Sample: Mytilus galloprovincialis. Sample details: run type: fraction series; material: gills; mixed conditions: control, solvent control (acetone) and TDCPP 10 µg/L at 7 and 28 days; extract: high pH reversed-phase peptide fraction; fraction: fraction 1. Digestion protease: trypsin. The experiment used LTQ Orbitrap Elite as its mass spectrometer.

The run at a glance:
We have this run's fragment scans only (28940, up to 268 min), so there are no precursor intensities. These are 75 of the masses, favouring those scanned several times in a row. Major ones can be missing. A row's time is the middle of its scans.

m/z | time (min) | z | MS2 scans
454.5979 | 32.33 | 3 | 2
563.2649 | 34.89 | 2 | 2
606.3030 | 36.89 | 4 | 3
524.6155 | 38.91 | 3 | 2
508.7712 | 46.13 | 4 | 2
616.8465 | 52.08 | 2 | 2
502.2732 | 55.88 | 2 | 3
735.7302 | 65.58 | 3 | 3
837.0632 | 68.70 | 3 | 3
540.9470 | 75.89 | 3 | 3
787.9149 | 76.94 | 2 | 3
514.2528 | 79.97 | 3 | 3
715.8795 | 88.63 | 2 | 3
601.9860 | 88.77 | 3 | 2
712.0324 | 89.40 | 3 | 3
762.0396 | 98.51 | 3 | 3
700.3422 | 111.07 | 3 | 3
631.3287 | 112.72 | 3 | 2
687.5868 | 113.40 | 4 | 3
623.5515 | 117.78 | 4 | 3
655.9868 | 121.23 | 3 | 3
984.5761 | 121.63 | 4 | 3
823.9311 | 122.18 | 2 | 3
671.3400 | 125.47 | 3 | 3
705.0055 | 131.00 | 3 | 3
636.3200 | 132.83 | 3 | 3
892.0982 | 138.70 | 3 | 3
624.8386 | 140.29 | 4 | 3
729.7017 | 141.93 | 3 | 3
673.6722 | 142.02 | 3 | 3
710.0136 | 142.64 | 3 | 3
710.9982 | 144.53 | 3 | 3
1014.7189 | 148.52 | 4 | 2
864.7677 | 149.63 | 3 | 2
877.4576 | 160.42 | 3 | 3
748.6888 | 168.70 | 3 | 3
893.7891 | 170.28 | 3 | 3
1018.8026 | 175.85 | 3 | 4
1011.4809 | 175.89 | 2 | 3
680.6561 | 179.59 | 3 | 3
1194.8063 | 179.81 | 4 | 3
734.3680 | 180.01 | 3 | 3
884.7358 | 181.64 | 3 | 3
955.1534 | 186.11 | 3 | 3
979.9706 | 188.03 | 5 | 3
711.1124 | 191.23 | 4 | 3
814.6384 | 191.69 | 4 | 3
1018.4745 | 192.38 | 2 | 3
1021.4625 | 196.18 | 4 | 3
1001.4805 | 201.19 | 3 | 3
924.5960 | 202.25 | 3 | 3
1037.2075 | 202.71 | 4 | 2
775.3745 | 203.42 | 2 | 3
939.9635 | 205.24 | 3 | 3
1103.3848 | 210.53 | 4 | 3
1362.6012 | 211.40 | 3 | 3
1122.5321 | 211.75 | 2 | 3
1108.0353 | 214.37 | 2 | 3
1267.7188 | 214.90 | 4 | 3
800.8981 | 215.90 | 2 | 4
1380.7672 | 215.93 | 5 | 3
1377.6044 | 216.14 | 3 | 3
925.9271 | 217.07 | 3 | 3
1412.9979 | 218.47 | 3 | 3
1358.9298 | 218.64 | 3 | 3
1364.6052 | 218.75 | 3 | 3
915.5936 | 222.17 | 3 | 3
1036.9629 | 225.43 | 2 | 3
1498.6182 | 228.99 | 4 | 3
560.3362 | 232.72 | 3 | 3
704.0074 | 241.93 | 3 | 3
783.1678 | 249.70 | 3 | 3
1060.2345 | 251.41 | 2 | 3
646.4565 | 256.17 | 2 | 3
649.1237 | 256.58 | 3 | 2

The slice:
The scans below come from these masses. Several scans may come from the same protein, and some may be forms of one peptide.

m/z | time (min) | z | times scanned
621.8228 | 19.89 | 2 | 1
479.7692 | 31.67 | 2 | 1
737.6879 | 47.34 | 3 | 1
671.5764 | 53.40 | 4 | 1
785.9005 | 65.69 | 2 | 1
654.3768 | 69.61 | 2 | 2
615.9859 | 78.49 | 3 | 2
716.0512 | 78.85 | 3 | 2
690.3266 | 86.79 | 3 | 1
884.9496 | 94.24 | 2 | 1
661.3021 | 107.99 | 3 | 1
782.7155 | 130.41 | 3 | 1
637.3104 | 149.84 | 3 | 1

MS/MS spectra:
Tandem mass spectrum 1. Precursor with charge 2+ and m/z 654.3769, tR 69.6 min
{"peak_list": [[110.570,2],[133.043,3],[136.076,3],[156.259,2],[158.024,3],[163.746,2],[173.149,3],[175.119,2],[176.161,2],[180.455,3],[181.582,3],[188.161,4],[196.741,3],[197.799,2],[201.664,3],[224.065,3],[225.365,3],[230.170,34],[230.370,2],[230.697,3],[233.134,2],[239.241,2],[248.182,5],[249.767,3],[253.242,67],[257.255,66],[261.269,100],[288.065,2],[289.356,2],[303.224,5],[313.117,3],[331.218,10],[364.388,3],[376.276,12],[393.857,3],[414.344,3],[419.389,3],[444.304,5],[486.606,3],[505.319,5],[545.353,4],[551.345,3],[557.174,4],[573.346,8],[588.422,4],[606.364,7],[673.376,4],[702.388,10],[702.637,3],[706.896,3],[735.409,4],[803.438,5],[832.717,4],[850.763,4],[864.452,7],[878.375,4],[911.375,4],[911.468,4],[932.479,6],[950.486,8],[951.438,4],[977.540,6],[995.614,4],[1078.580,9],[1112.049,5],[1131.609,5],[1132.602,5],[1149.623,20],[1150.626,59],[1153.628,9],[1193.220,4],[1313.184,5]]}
Ranked matches:
* (+229.16)-TLEETEK(+229.16) | 0.99
From: SLIT-ROBO Rho GTPase activating protein (MGAL_10B058231, A0A8B6C944)
Assignments: 230.170 -> intact tag, 303.224 -> a1, 331.218 -> b1, 376.276 -> y1, 444.304 -> b2, 505.319 -> y2, 545.353 -> a3, 573.346 -> b3, 606.364 -> y3, 702.388 -> b4, 735.409 -> y4, 803.438 -> b5, 864.452 -> y5, 932.479 -> b6, 977.540 -> y6

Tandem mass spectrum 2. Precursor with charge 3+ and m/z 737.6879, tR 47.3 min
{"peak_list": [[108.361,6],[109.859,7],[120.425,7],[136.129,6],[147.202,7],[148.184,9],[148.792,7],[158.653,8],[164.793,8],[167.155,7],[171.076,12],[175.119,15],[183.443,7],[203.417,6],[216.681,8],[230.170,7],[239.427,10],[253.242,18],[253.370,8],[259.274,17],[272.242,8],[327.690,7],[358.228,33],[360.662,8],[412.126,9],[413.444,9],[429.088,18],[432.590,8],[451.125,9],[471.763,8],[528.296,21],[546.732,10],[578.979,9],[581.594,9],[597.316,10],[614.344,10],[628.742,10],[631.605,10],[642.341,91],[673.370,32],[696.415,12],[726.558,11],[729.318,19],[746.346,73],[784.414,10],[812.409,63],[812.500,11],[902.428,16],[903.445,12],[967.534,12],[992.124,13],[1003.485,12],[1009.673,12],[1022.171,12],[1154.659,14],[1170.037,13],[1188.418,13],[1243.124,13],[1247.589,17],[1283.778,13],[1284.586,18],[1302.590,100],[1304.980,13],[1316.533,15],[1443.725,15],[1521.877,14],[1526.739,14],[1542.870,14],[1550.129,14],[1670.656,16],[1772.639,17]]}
Ranked matches:
* (+229.16)-GAP(+15.99)GNP(+15.99)GPP(+15.99)GETGVP(+15.99)GNTGER | 0.40
* something unlisted | 0.60
From: Collagen, type V/XI/XXIV/XXVII, alpha (MGAL_10B040765, A0A8B6G747), if the peptide is right
Assignments: 171.076 -> int. P(+15.99)G, 175.119 -> y1, 230.170 -> intact tag, 358.228 -> b2, 528.296 -> b4, 614.344 -> a5, 642.341 -> b5, 729.318 -> y7-NH3, 746.346 -> y7, 784.414 -> a7, 812.409 -> b7, 902.428 -> y9, 1003.485 -> y10, 1284.586 -> y13-H2O, 1302.590 -> y13

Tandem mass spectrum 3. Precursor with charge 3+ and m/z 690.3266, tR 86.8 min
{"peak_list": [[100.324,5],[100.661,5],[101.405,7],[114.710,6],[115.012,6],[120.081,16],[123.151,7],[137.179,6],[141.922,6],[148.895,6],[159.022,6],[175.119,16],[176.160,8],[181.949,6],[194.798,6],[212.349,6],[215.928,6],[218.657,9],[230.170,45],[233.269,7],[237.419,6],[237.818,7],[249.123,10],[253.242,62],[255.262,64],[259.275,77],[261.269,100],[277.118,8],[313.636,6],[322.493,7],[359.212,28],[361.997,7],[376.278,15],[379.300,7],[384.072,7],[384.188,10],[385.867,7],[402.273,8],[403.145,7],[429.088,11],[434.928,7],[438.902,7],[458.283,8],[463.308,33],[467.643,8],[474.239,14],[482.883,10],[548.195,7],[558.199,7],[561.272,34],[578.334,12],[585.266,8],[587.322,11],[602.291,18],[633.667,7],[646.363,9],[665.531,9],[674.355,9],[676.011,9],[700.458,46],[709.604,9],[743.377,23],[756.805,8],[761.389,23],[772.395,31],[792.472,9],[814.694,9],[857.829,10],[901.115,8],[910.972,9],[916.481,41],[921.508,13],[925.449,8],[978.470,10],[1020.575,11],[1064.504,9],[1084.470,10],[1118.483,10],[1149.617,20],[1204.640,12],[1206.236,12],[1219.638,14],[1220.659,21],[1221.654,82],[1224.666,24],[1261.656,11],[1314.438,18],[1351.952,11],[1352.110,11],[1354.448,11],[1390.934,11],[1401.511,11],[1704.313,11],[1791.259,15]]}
Ranked matches:
* (+229.16)-EDSLSSTSTC(+57.02)GLNSPER | 0.90
From: Laminin, beta 1 (MGAL_10B068290, A0A8B6D042)
Assignments: 175.119 -> y1, 230.170 -> intact tag, 359.212 -> b1, 384.188 -> y3-NH3, 474.239 -> b2, 561.272 -> b3, 585.266 -> y5-NH3, 602.291 -> y5, 646.363 -> a4, 674.355 -> b4, 743.377 -> b5-H2O, 761.389 -> b5, 772.395 -> y7

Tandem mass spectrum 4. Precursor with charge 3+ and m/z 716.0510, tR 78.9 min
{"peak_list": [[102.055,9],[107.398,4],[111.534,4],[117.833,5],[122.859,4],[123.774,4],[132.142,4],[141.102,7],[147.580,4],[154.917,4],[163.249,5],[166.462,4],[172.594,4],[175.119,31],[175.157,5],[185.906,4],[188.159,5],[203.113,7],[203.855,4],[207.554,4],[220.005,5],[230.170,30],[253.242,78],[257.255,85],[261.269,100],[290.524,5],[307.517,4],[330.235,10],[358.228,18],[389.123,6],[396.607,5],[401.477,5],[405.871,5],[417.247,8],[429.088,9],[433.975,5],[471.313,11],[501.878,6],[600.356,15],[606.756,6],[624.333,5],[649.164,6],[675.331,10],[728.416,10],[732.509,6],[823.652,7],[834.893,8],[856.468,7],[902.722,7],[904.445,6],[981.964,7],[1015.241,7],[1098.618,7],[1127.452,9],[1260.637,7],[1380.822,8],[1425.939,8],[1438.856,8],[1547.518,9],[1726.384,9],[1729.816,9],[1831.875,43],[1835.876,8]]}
Ranked matches:
* (+229.16)-QIEQQK(+229.16)EEEELER | 0.99
From: FAS-associated factor 2 (MGAL_10B071324, A0A8B6F1Y8)
Assignments: 102.055 -> imm(E), 175.119 -> y1, 230.170 -> intact tag, 330.235 -> a1, 358.228 -> b1, 417.247 -> y3, 471.313 -> b2, 600.356 -> b3, 675.331 -> y5, 728.416 -> b4, 856.468 -> b5

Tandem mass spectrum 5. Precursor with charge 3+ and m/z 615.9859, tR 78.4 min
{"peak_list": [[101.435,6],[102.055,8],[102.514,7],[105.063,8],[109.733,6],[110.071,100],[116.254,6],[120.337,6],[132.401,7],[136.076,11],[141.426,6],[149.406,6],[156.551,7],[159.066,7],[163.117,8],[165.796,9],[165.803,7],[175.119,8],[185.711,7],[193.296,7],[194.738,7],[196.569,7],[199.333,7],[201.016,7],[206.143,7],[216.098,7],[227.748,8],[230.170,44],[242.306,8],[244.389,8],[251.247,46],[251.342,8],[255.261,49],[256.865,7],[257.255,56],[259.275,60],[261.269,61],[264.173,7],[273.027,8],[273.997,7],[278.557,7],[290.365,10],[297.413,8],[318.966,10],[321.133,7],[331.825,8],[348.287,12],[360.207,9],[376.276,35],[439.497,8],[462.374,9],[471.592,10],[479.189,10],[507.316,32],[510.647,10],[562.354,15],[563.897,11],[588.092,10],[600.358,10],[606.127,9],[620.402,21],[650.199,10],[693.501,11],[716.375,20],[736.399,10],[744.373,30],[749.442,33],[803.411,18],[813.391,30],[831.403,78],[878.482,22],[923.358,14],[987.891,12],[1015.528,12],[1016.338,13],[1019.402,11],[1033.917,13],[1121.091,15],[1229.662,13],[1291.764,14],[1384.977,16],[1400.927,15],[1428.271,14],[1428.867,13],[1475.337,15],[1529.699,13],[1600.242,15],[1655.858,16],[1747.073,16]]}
Ranked matches:
* (+229.16)-NVGDESHEEIMK(+229.16) | 0.99
From: SLIT-ROBO Rho GTPase activating protein (MGAL_10B058231, A0A8B6C944)
Assignments: 102.055 -> imm(E), 110.071 -> imm(H), 230.170 -> intact tag, 376.276 -> y1, 507.316 -> y2, 620.402 -> y3, 716.375 -> a5, 744.373 -> b5, 749.442 -> y4, 803.411 -> a6, 813.391 -> b6-H2O, 831.403 -> b6, 878.482 -> y5

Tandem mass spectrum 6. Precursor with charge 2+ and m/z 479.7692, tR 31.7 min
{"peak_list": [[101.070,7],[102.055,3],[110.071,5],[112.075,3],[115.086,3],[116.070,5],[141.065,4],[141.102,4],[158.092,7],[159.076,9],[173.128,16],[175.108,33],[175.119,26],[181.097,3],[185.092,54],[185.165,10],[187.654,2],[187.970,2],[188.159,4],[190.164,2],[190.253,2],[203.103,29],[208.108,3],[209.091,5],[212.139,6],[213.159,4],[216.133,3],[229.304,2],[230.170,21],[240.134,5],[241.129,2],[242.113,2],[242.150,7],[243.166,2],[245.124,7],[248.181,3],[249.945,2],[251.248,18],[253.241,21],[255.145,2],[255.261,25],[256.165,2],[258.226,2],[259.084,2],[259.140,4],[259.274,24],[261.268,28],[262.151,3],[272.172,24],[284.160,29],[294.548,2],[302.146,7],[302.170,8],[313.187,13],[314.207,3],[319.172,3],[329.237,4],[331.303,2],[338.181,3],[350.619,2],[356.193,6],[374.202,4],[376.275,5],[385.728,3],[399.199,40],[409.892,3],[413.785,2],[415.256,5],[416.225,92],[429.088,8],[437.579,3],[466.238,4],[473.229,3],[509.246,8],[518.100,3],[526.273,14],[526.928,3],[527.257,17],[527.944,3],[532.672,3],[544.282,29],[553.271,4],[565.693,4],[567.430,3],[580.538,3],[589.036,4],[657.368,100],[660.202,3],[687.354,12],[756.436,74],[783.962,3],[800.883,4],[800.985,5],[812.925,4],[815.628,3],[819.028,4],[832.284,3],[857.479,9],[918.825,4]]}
Ranked matches:
* TTVLQPGSR | 0.99
From: Laminin, beta 1 (MGAL_10B068290, A0A8B6D042)
Assignments: 101.070 -> imm(Q), 158.092 -> y1-NH3, 175.108 -> a2, 175.119 -> y1, 185.092 -> b2-H2O, 185.165 -> int. VL-CO, 203.103 -> b2, 213.159 -> int. VL, 242.113 -> int. PGS, 242.150 -> int. LQ, 245.124 -> y2-NH3, 262.151 -> y2, 284.160 -> b3-H2O, 302.146 -> y3-NH3, 302.170 -> b3, 314.207 -> int. TVL, 319.172 -> y3, 399.199 -> y4-NH3, 415.256 -> b4, 416.225 -> y4, 526.273 -> y5-H2O, 527.257 -> y5-NH3, 544.282 -> y5, 657.368 -> y6, 756.436 -> y7, 857.479 -> y8

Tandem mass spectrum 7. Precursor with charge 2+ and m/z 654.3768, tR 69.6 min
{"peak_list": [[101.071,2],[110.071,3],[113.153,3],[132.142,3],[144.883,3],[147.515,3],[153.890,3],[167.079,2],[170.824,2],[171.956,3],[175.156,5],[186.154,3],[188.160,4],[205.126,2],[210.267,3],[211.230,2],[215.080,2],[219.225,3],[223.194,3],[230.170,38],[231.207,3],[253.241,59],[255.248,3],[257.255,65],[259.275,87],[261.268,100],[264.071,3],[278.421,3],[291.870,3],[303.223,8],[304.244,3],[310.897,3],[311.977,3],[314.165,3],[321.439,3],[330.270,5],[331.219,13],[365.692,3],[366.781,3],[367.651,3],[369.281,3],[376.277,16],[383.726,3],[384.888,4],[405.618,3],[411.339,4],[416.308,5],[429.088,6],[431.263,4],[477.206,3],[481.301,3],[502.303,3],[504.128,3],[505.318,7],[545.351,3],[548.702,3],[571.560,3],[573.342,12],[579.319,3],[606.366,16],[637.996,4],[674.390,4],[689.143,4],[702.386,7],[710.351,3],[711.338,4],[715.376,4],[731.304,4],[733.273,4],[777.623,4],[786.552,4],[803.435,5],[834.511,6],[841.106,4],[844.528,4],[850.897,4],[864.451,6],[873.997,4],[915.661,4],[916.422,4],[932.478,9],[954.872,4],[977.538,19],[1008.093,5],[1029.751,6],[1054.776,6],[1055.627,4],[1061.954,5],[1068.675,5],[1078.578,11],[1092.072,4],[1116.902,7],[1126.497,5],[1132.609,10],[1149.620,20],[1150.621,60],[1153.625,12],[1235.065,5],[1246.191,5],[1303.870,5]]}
The same precursor as scan 1 and at about the same time. The peaks in common include that scan's b4, b5, b6, y1, y2, y3, y5 and y6.
Ranked matches:
* (+229.16)-TLEETEK(+229.16) | 0.90
From: SLIT-ROBO Rho GTPase activating protein (MGAL_10B058231, A0A8B6C944)
Assignments: 230.170 -> intact tag, 303.223 -> a1, 331.219 -> b1, 376.277 -> y1, 416.308 -> a2, 505.318 -> y2, 545.351 -> a3, 573.342 -> b3, 606.366 -> y3, 674.390 -> a4, 702.386 -> b4, 803.435 -> b5, 864.451 -> y5, 932.478 -> b6, 977.538 -> y6

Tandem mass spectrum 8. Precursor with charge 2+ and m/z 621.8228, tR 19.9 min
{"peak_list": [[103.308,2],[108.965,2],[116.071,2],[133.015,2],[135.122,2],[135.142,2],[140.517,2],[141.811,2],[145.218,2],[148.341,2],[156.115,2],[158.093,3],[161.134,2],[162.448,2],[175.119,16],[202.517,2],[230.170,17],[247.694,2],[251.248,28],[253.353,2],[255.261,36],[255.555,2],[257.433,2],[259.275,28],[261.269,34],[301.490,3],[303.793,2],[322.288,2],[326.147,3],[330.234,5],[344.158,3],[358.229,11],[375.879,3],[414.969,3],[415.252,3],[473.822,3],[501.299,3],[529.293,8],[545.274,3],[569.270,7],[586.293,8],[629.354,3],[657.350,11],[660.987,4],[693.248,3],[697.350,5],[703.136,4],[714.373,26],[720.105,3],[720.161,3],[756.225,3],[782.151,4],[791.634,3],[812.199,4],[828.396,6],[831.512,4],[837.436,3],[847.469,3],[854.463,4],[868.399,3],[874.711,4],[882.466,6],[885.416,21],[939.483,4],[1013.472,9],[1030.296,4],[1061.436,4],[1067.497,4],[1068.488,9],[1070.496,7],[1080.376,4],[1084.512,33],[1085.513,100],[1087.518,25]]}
Ranked matches:
* (+229.16)-QGNQGPAGER | 0.99
From: Collagen, type V/XI/XXIV/XXVII, alpha (MGAL_10B040765, A0A8B6G747)
Assignments: 158.093 -> y1-NH3, 175.119 -> y1, 230.170 -> intact tag, 330.234 -> a1, 344.158 -> y3-NH3, 358.229 -> b1, 415.252 -> b2, 501.299 -> a3, 529.293 -> b3, 569.270 -> y6-NH3, 586.293 -> y6, 629.354 -> a4, 657.350 -> b4, 697.350 -> b5-NH3, 714.373 -> b5, 828.396 -> y8, 854.463 -> a7, 882.466 -> b7, 885.416 -> y9, 939.483 -> b8

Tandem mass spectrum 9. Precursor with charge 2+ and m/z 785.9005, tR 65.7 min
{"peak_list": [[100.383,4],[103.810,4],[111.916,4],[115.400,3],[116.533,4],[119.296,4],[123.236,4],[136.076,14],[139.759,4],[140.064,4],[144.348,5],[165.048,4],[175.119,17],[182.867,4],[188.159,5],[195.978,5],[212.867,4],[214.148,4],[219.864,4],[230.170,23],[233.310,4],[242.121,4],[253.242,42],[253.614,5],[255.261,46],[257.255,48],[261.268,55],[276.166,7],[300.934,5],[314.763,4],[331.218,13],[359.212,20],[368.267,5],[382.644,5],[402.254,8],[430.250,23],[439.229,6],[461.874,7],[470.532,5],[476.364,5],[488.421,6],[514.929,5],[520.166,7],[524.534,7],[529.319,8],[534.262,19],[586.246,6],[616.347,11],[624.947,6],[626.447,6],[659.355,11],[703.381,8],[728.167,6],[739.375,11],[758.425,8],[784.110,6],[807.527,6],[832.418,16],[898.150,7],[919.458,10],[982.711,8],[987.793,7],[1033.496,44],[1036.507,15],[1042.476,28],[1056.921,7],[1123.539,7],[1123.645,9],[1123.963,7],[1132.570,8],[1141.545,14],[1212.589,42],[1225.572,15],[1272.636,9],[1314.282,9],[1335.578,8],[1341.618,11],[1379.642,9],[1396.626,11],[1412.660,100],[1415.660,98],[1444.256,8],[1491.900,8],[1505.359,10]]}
Ranked matches:
* (+229.16)-EAVSSESNVYTR | 0.99
From: Importin-5 (MGAL_10B014888, A0A8B6EVK6)
Assignments: 136.076 -> imm(Y), 175.119 -> y1, 230.170 -> intact tag, 276.166 -> y2, 331.218 -> a1, 359.212 -> b1, 402.254 -> a2, 430.250 -> b2, 439.229 -> y3, 529.319 -> b3, 616.347 -> b4, 703.381 -> b5, 739.375 -> y6, 832.418 -> b6, 919.458 -> b7, 1033.496 -> b8, 1042.476 -> y9, 1123.539 -> y10-H2O, 1132.570 -> b9, 1141.545 -> y10, 1212.589 -> y11, 1379.642 -> b11-NH3

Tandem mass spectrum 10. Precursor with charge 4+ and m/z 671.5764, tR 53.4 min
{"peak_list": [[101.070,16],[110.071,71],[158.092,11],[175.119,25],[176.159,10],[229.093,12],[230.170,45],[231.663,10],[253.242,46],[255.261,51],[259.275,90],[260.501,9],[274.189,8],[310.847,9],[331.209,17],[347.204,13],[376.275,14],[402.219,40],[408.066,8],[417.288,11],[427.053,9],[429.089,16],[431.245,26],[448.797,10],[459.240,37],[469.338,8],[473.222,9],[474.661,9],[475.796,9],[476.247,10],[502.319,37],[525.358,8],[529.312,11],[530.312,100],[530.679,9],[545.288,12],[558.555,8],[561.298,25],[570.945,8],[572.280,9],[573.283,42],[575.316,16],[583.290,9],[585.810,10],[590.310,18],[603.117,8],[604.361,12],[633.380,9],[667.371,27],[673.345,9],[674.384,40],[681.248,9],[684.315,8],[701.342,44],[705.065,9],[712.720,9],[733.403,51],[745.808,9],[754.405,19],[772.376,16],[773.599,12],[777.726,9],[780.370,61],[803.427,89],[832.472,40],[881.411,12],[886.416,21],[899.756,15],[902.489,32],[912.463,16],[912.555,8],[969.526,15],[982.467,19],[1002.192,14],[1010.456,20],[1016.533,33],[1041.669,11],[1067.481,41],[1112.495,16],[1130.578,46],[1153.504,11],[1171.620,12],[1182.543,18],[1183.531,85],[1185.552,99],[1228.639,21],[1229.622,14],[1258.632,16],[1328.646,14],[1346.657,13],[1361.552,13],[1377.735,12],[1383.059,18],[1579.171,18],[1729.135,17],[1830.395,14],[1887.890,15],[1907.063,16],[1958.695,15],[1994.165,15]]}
Ranked matches:
* (+229.16)-GN(+0.98)GNQANNNNDIGNSHVENNK(+229.16) | 0.95
From: Uncharacterized protein (MGAL_10B012054, A0A8B6F1R7)
Assignments: 101.070 -> imm(Q), 110.071 -> imm(H), 230.170 -> intact tag, 376.275 -> y1, 402.219 -> b2, 431.245 -> a3, 459.240 -> b3, 545.288 -> a4, 573.283 -> b4, 585.810 -> y8^2, 604.361 -> y3, 673.345 -> a5, 684.315 -> b5-NH3, 701.342 -> b5, 733.403 -> y4, 772.376 -> b6, 832.472 -> y5, 886.416 -> b7, 969.526 -> y6

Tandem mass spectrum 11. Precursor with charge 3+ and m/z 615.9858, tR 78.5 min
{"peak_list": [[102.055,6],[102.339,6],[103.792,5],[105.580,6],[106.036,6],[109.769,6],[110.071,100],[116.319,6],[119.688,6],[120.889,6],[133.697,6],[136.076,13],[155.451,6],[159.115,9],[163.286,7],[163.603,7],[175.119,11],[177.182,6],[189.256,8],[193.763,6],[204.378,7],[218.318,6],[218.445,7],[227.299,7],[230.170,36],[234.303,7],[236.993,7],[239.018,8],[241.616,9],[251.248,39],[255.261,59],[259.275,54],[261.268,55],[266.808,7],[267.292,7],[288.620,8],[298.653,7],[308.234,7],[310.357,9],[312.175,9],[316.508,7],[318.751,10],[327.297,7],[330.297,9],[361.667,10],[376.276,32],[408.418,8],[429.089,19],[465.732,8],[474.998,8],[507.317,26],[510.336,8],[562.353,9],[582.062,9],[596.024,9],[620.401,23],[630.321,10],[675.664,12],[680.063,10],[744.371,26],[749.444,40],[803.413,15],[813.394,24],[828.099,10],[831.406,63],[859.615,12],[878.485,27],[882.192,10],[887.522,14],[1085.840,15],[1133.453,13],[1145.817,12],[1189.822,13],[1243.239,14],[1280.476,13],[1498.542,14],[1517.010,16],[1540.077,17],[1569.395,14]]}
Same precursor as scan 5 and at about the same time. Recurring here: scan 5's b5, b6, y1, y2, y3, y4 and y5.
Ranked matches:
* (+229.16)-NVGDESHEEIMK(+229.16) | 0.99
From: SLIT-ROBO Rho GTPase activating protein (MGAL_10B058231, A0A8B6C944)
Assignments: 102.055 -> imm(E), 110.071 -> imm(H), 230.170 -> intact tag, 376.276 -> y1, 507.317 -> y2, 620.401 -> y3, 744.371 -> b5, 749.444 -> y4, 803.413 -> a6, 813.394 -> b6-H2O, 831.406 -> b6, 878.485 -> y5

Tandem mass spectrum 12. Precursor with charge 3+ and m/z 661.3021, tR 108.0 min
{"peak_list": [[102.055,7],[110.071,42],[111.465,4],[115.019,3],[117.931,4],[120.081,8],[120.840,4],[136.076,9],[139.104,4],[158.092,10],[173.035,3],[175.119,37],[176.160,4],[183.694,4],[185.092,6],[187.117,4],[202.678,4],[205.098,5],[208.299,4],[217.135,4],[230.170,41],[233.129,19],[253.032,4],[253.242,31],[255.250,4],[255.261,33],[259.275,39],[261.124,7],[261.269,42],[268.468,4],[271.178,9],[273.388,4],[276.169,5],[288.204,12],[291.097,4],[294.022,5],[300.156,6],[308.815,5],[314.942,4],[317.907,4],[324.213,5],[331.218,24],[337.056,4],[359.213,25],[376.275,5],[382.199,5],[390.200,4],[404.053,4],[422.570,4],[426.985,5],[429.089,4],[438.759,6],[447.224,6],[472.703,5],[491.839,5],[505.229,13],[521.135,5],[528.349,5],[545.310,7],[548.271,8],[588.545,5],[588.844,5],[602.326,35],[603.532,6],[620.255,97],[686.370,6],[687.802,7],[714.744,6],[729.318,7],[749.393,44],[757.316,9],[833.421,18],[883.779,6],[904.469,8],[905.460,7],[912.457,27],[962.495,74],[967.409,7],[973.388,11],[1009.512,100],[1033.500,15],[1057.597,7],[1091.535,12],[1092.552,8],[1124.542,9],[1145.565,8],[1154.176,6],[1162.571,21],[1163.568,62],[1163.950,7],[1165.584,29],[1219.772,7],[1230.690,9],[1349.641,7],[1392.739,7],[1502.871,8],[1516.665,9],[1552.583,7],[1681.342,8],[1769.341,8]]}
Ranked matches:
* (+229.16)-C(+57.02)DDHTDPYFGLEAGR | 0.99
From: Laminin, beta 1 (MGAL_10B068290, A0A8B6D042)
Assignments: 102.055 -> imm(E), 110.071 -> imm(H), 120.081 -> imm(F), 136.076 -> imm(Y), 158.092 -> y1-NH3, 175.119 -> y1, 230.170 -> intact tag, 300.156 -> int. GLE, 390.200 -> b1, 447.224 -> int. FGLE, 505.229 -> b2, 545.310 -> y5, 602.326 -> y6, 620.255 -> b3, 729.318 -> a4, 749.393 -> y7, 757.316 -> b4, 912.457 -> y8, 973.388 -> b6, 1009.512 -> y9, 1124.542 -> y10

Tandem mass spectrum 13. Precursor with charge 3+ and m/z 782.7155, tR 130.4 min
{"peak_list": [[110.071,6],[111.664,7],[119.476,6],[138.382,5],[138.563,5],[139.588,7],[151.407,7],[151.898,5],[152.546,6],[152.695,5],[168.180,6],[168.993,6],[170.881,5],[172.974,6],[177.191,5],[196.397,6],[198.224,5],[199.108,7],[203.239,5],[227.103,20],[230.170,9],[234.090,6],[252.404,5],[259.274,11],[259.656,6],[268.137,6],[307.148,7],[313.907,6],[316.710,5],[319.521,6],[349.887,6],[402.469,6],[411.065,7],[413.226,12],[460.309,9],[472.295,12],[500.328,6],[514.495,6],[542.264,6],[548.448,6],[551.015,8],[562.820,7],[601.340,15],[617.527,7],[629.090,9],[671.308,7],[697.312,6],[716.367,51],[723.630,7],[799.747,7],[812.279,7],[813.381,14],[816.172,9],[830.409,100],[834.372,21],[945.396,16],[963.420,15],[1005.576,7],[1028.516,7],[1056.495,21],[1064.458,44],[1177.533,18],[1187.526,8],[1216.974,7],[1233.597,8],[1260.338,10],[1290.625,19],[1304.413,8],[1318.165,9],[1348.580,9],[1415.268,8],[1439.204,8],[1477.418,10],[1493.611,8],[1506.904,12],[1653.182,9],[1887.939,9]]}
Ranked matches:
* (+229.16)-EIEN(+0.98)NPELLTEYEEHTR | 0.95
From: Bag6 BAG-similar domain-containing protein (MGAL_10B012304, A0A8B6BRW4)
Assignments: 110.071 -> imm(H), 199.108 -> int. PE-CO, 227.103 -> int. PE, 230.170 -> intact tag, 413.226 -> y3, 472.295 -> b2, 542.264 -> y4, 601.340 -> b3, 671.308 -> y5, 716.367 -> b4, 813.381 -> b5-NH3, 830.409 -> b5, 834.372 -> y6, 945.396 -> y7-H2O, 963.420 -> y7, 1056.495 -> b7, 1064.458 -> y8, 1177.533 -> y9, 1290.625 -> y10

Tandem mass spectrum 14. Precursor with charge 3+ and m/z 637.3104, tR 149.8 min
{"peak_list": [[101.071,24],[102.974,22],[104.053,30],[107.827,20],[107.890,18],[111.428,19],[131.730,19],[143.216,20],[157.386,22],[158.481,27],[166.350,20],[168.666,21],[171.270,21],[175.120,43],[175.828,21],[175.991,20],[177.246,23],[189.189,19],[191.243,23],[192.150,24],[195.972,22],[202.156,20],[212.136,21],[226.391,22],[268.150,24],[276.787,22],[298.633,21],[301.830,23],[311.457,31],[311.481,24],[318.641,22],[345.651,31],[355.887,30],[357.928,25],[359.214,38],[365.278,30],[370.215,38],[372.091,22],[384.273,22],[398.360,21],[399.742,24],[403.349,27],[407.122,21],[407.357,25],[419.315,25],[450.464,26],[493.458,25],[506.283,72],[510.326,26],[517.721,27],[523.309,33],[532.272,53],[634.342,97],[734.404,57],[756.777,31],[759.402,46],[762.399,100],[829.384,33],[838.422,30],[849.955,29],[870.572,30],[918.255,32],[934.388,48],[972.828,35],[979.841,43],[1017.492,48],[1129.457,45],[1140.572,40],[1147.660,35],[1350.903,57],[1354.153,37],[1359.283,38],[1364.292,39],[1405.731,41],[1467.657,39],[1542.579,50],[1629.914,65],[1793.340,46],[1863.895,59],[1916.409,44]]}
Ranked matches:
* (+229.16)-EFQQMEENLDEIR | 0.99
From: Laminin, beta 1 (MGAL_10B068290, A0A8B6D042)
Assignments: 101.071 -> imm(Q), 104.053 -> imm(M), 175.120 -> y1, 359.214 -> b1, 506.283 -> b2, 532.272 -> y4, 634.342 -> b3, 734.404 -> a4, 759.402 -> y6, 762.399 -> b4, 1017.492 -> y8

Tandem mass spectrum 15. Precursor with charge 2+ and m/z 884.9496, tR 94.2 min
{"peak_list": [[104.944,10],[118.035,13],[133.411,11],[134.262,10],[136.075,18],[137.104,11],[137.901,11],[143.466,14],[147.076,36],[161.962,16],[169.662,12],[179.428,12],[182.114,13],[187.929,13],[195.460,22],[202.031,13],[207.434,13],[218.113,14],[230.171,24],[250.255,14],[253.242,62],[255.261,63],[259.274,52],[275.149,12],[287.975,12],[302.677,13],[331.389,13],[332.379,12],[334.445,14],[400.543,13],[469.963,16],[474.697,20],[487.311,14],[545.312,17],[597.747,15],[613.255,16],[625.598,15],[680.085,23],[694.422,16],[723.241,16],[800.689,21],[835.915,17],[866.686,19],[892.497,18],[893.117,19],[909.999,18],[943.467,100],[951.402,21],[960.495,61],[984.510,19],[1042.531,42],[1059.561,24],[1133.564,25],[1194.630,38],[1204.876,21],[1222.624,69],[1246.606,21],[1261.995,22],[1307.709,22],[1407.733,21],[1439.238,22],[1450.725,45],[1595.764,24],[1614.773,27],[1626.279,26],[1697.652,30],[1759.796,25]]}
Ranked matches:
* (+229.16)-TVDRSGDVYIDTAQ | 0.99
From: Hemicentin (MGAL_10B039176, A0A8B6HCL2)
Assignments: 136.075 -> imm(Y), 147.076 -> y1, 218.113 -> y2, 230.171 -> intact tag, 545.312 -> b3, 943.467 -> b7-NH3, 960.495 -> b7, 1042.531 -> b8-NH3, 1059.561 -> b8, 1194.630 -> a9, 1222.624 -> b9, 1450.725 -> b11

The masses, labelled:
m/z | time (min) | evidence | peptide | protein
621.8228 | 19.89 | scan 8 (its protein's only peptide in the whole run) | (+229.16)-QGNQGPAGER | Collagen, type V/XI/XXIV/XXVII, alpha (A0A8B6G747) (rests on one peptide)
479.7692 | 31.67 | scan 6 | TTVLQPGSR | Laminin, beta 1 (A0A8B6D042)
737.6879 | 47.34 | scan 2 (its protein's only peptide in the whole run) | (+229.16)-GAP(+15.99)GNP(+15.99)GPP(+15.99)GETGVP(+15.99)GNTGER (only a guess) | Collagen, type V/XI/XXIV/XXVII, alpha (A0A8B6G747), if the peptide is right (rests on one peptide)
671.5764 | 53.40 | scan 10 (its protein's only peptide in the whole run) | (+229.16)-GN(+0.98)GNQANNNNDIGNSHVENNK(+229.16) | Uncharacterized protein (A0A8B6F1R7) (rests on one peptide)
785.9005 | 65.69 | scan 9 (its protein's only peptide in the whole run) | (+229.16)-EAVSSESNVYTR | Importin-5 (A0A8B6EVK6) (rests on one peptide)
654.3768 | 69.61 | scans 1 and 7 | (+229.16)-TLEETEK(+229.16) | SLIT-ROBO Rho GTPase activating protein (A0A8B6C944)
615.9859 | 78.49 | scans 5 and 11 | (+229.16)-NVGDESHEEIMK(+229.16) | SLIT-ROBO Rho GTPase activating protein (A0A8B6C944)
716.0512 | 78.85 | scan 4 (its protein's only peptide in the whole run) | (+229.16)-QIEQQK(+229.16)EEEELER | FAS-associated factor 2 (A0A8B6F1Y8) (rests on one peptide)
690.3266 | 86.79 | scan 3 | (+229.16)-EDSLSSTSTC(+57.02)GLNSPER | Laminin, beta 1 (A0A8B6D042)
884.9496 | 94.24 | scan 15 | (+229.16)-TVDRSGDVYIDTAQ | Hemicentin (A0A8B6HCL2)
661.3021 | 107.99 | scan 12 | (+229.16)-C(+57.02)DDHTDPYFGLEAGR | Laminin, beta 1 (A0A8B6D042)
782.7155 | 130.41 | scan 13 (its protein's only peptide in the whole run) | (+229.16)-EIEN(+0.98)NPELLTEYEEHTR | Bag6 BAG-similar domain-containing protein (A0A8B6BRW4) (rests on one peptide)
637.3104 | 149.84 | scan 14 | (+229.16)-EFQQMEENLDEIR | Laminin, beta 1 (A0A8B6D042)

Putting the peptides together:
- Scans 1, 5, 7 and 11: 2 peptides of SLIT-ROBO Rho GTPase activating protein (MGAL_10B058231, A0A8B6C944). These scans cover residues 150-161 and 376-382 of its 1145 residues.
- Scans 3, 6, 12 and 14: 4 peptides of Laminin, beta 1 (MGAL_10B068290, A0A8B6D042). These scans cover residues 48-64, 407-421, 648-656 and 1202-1214 of its 1761 residues.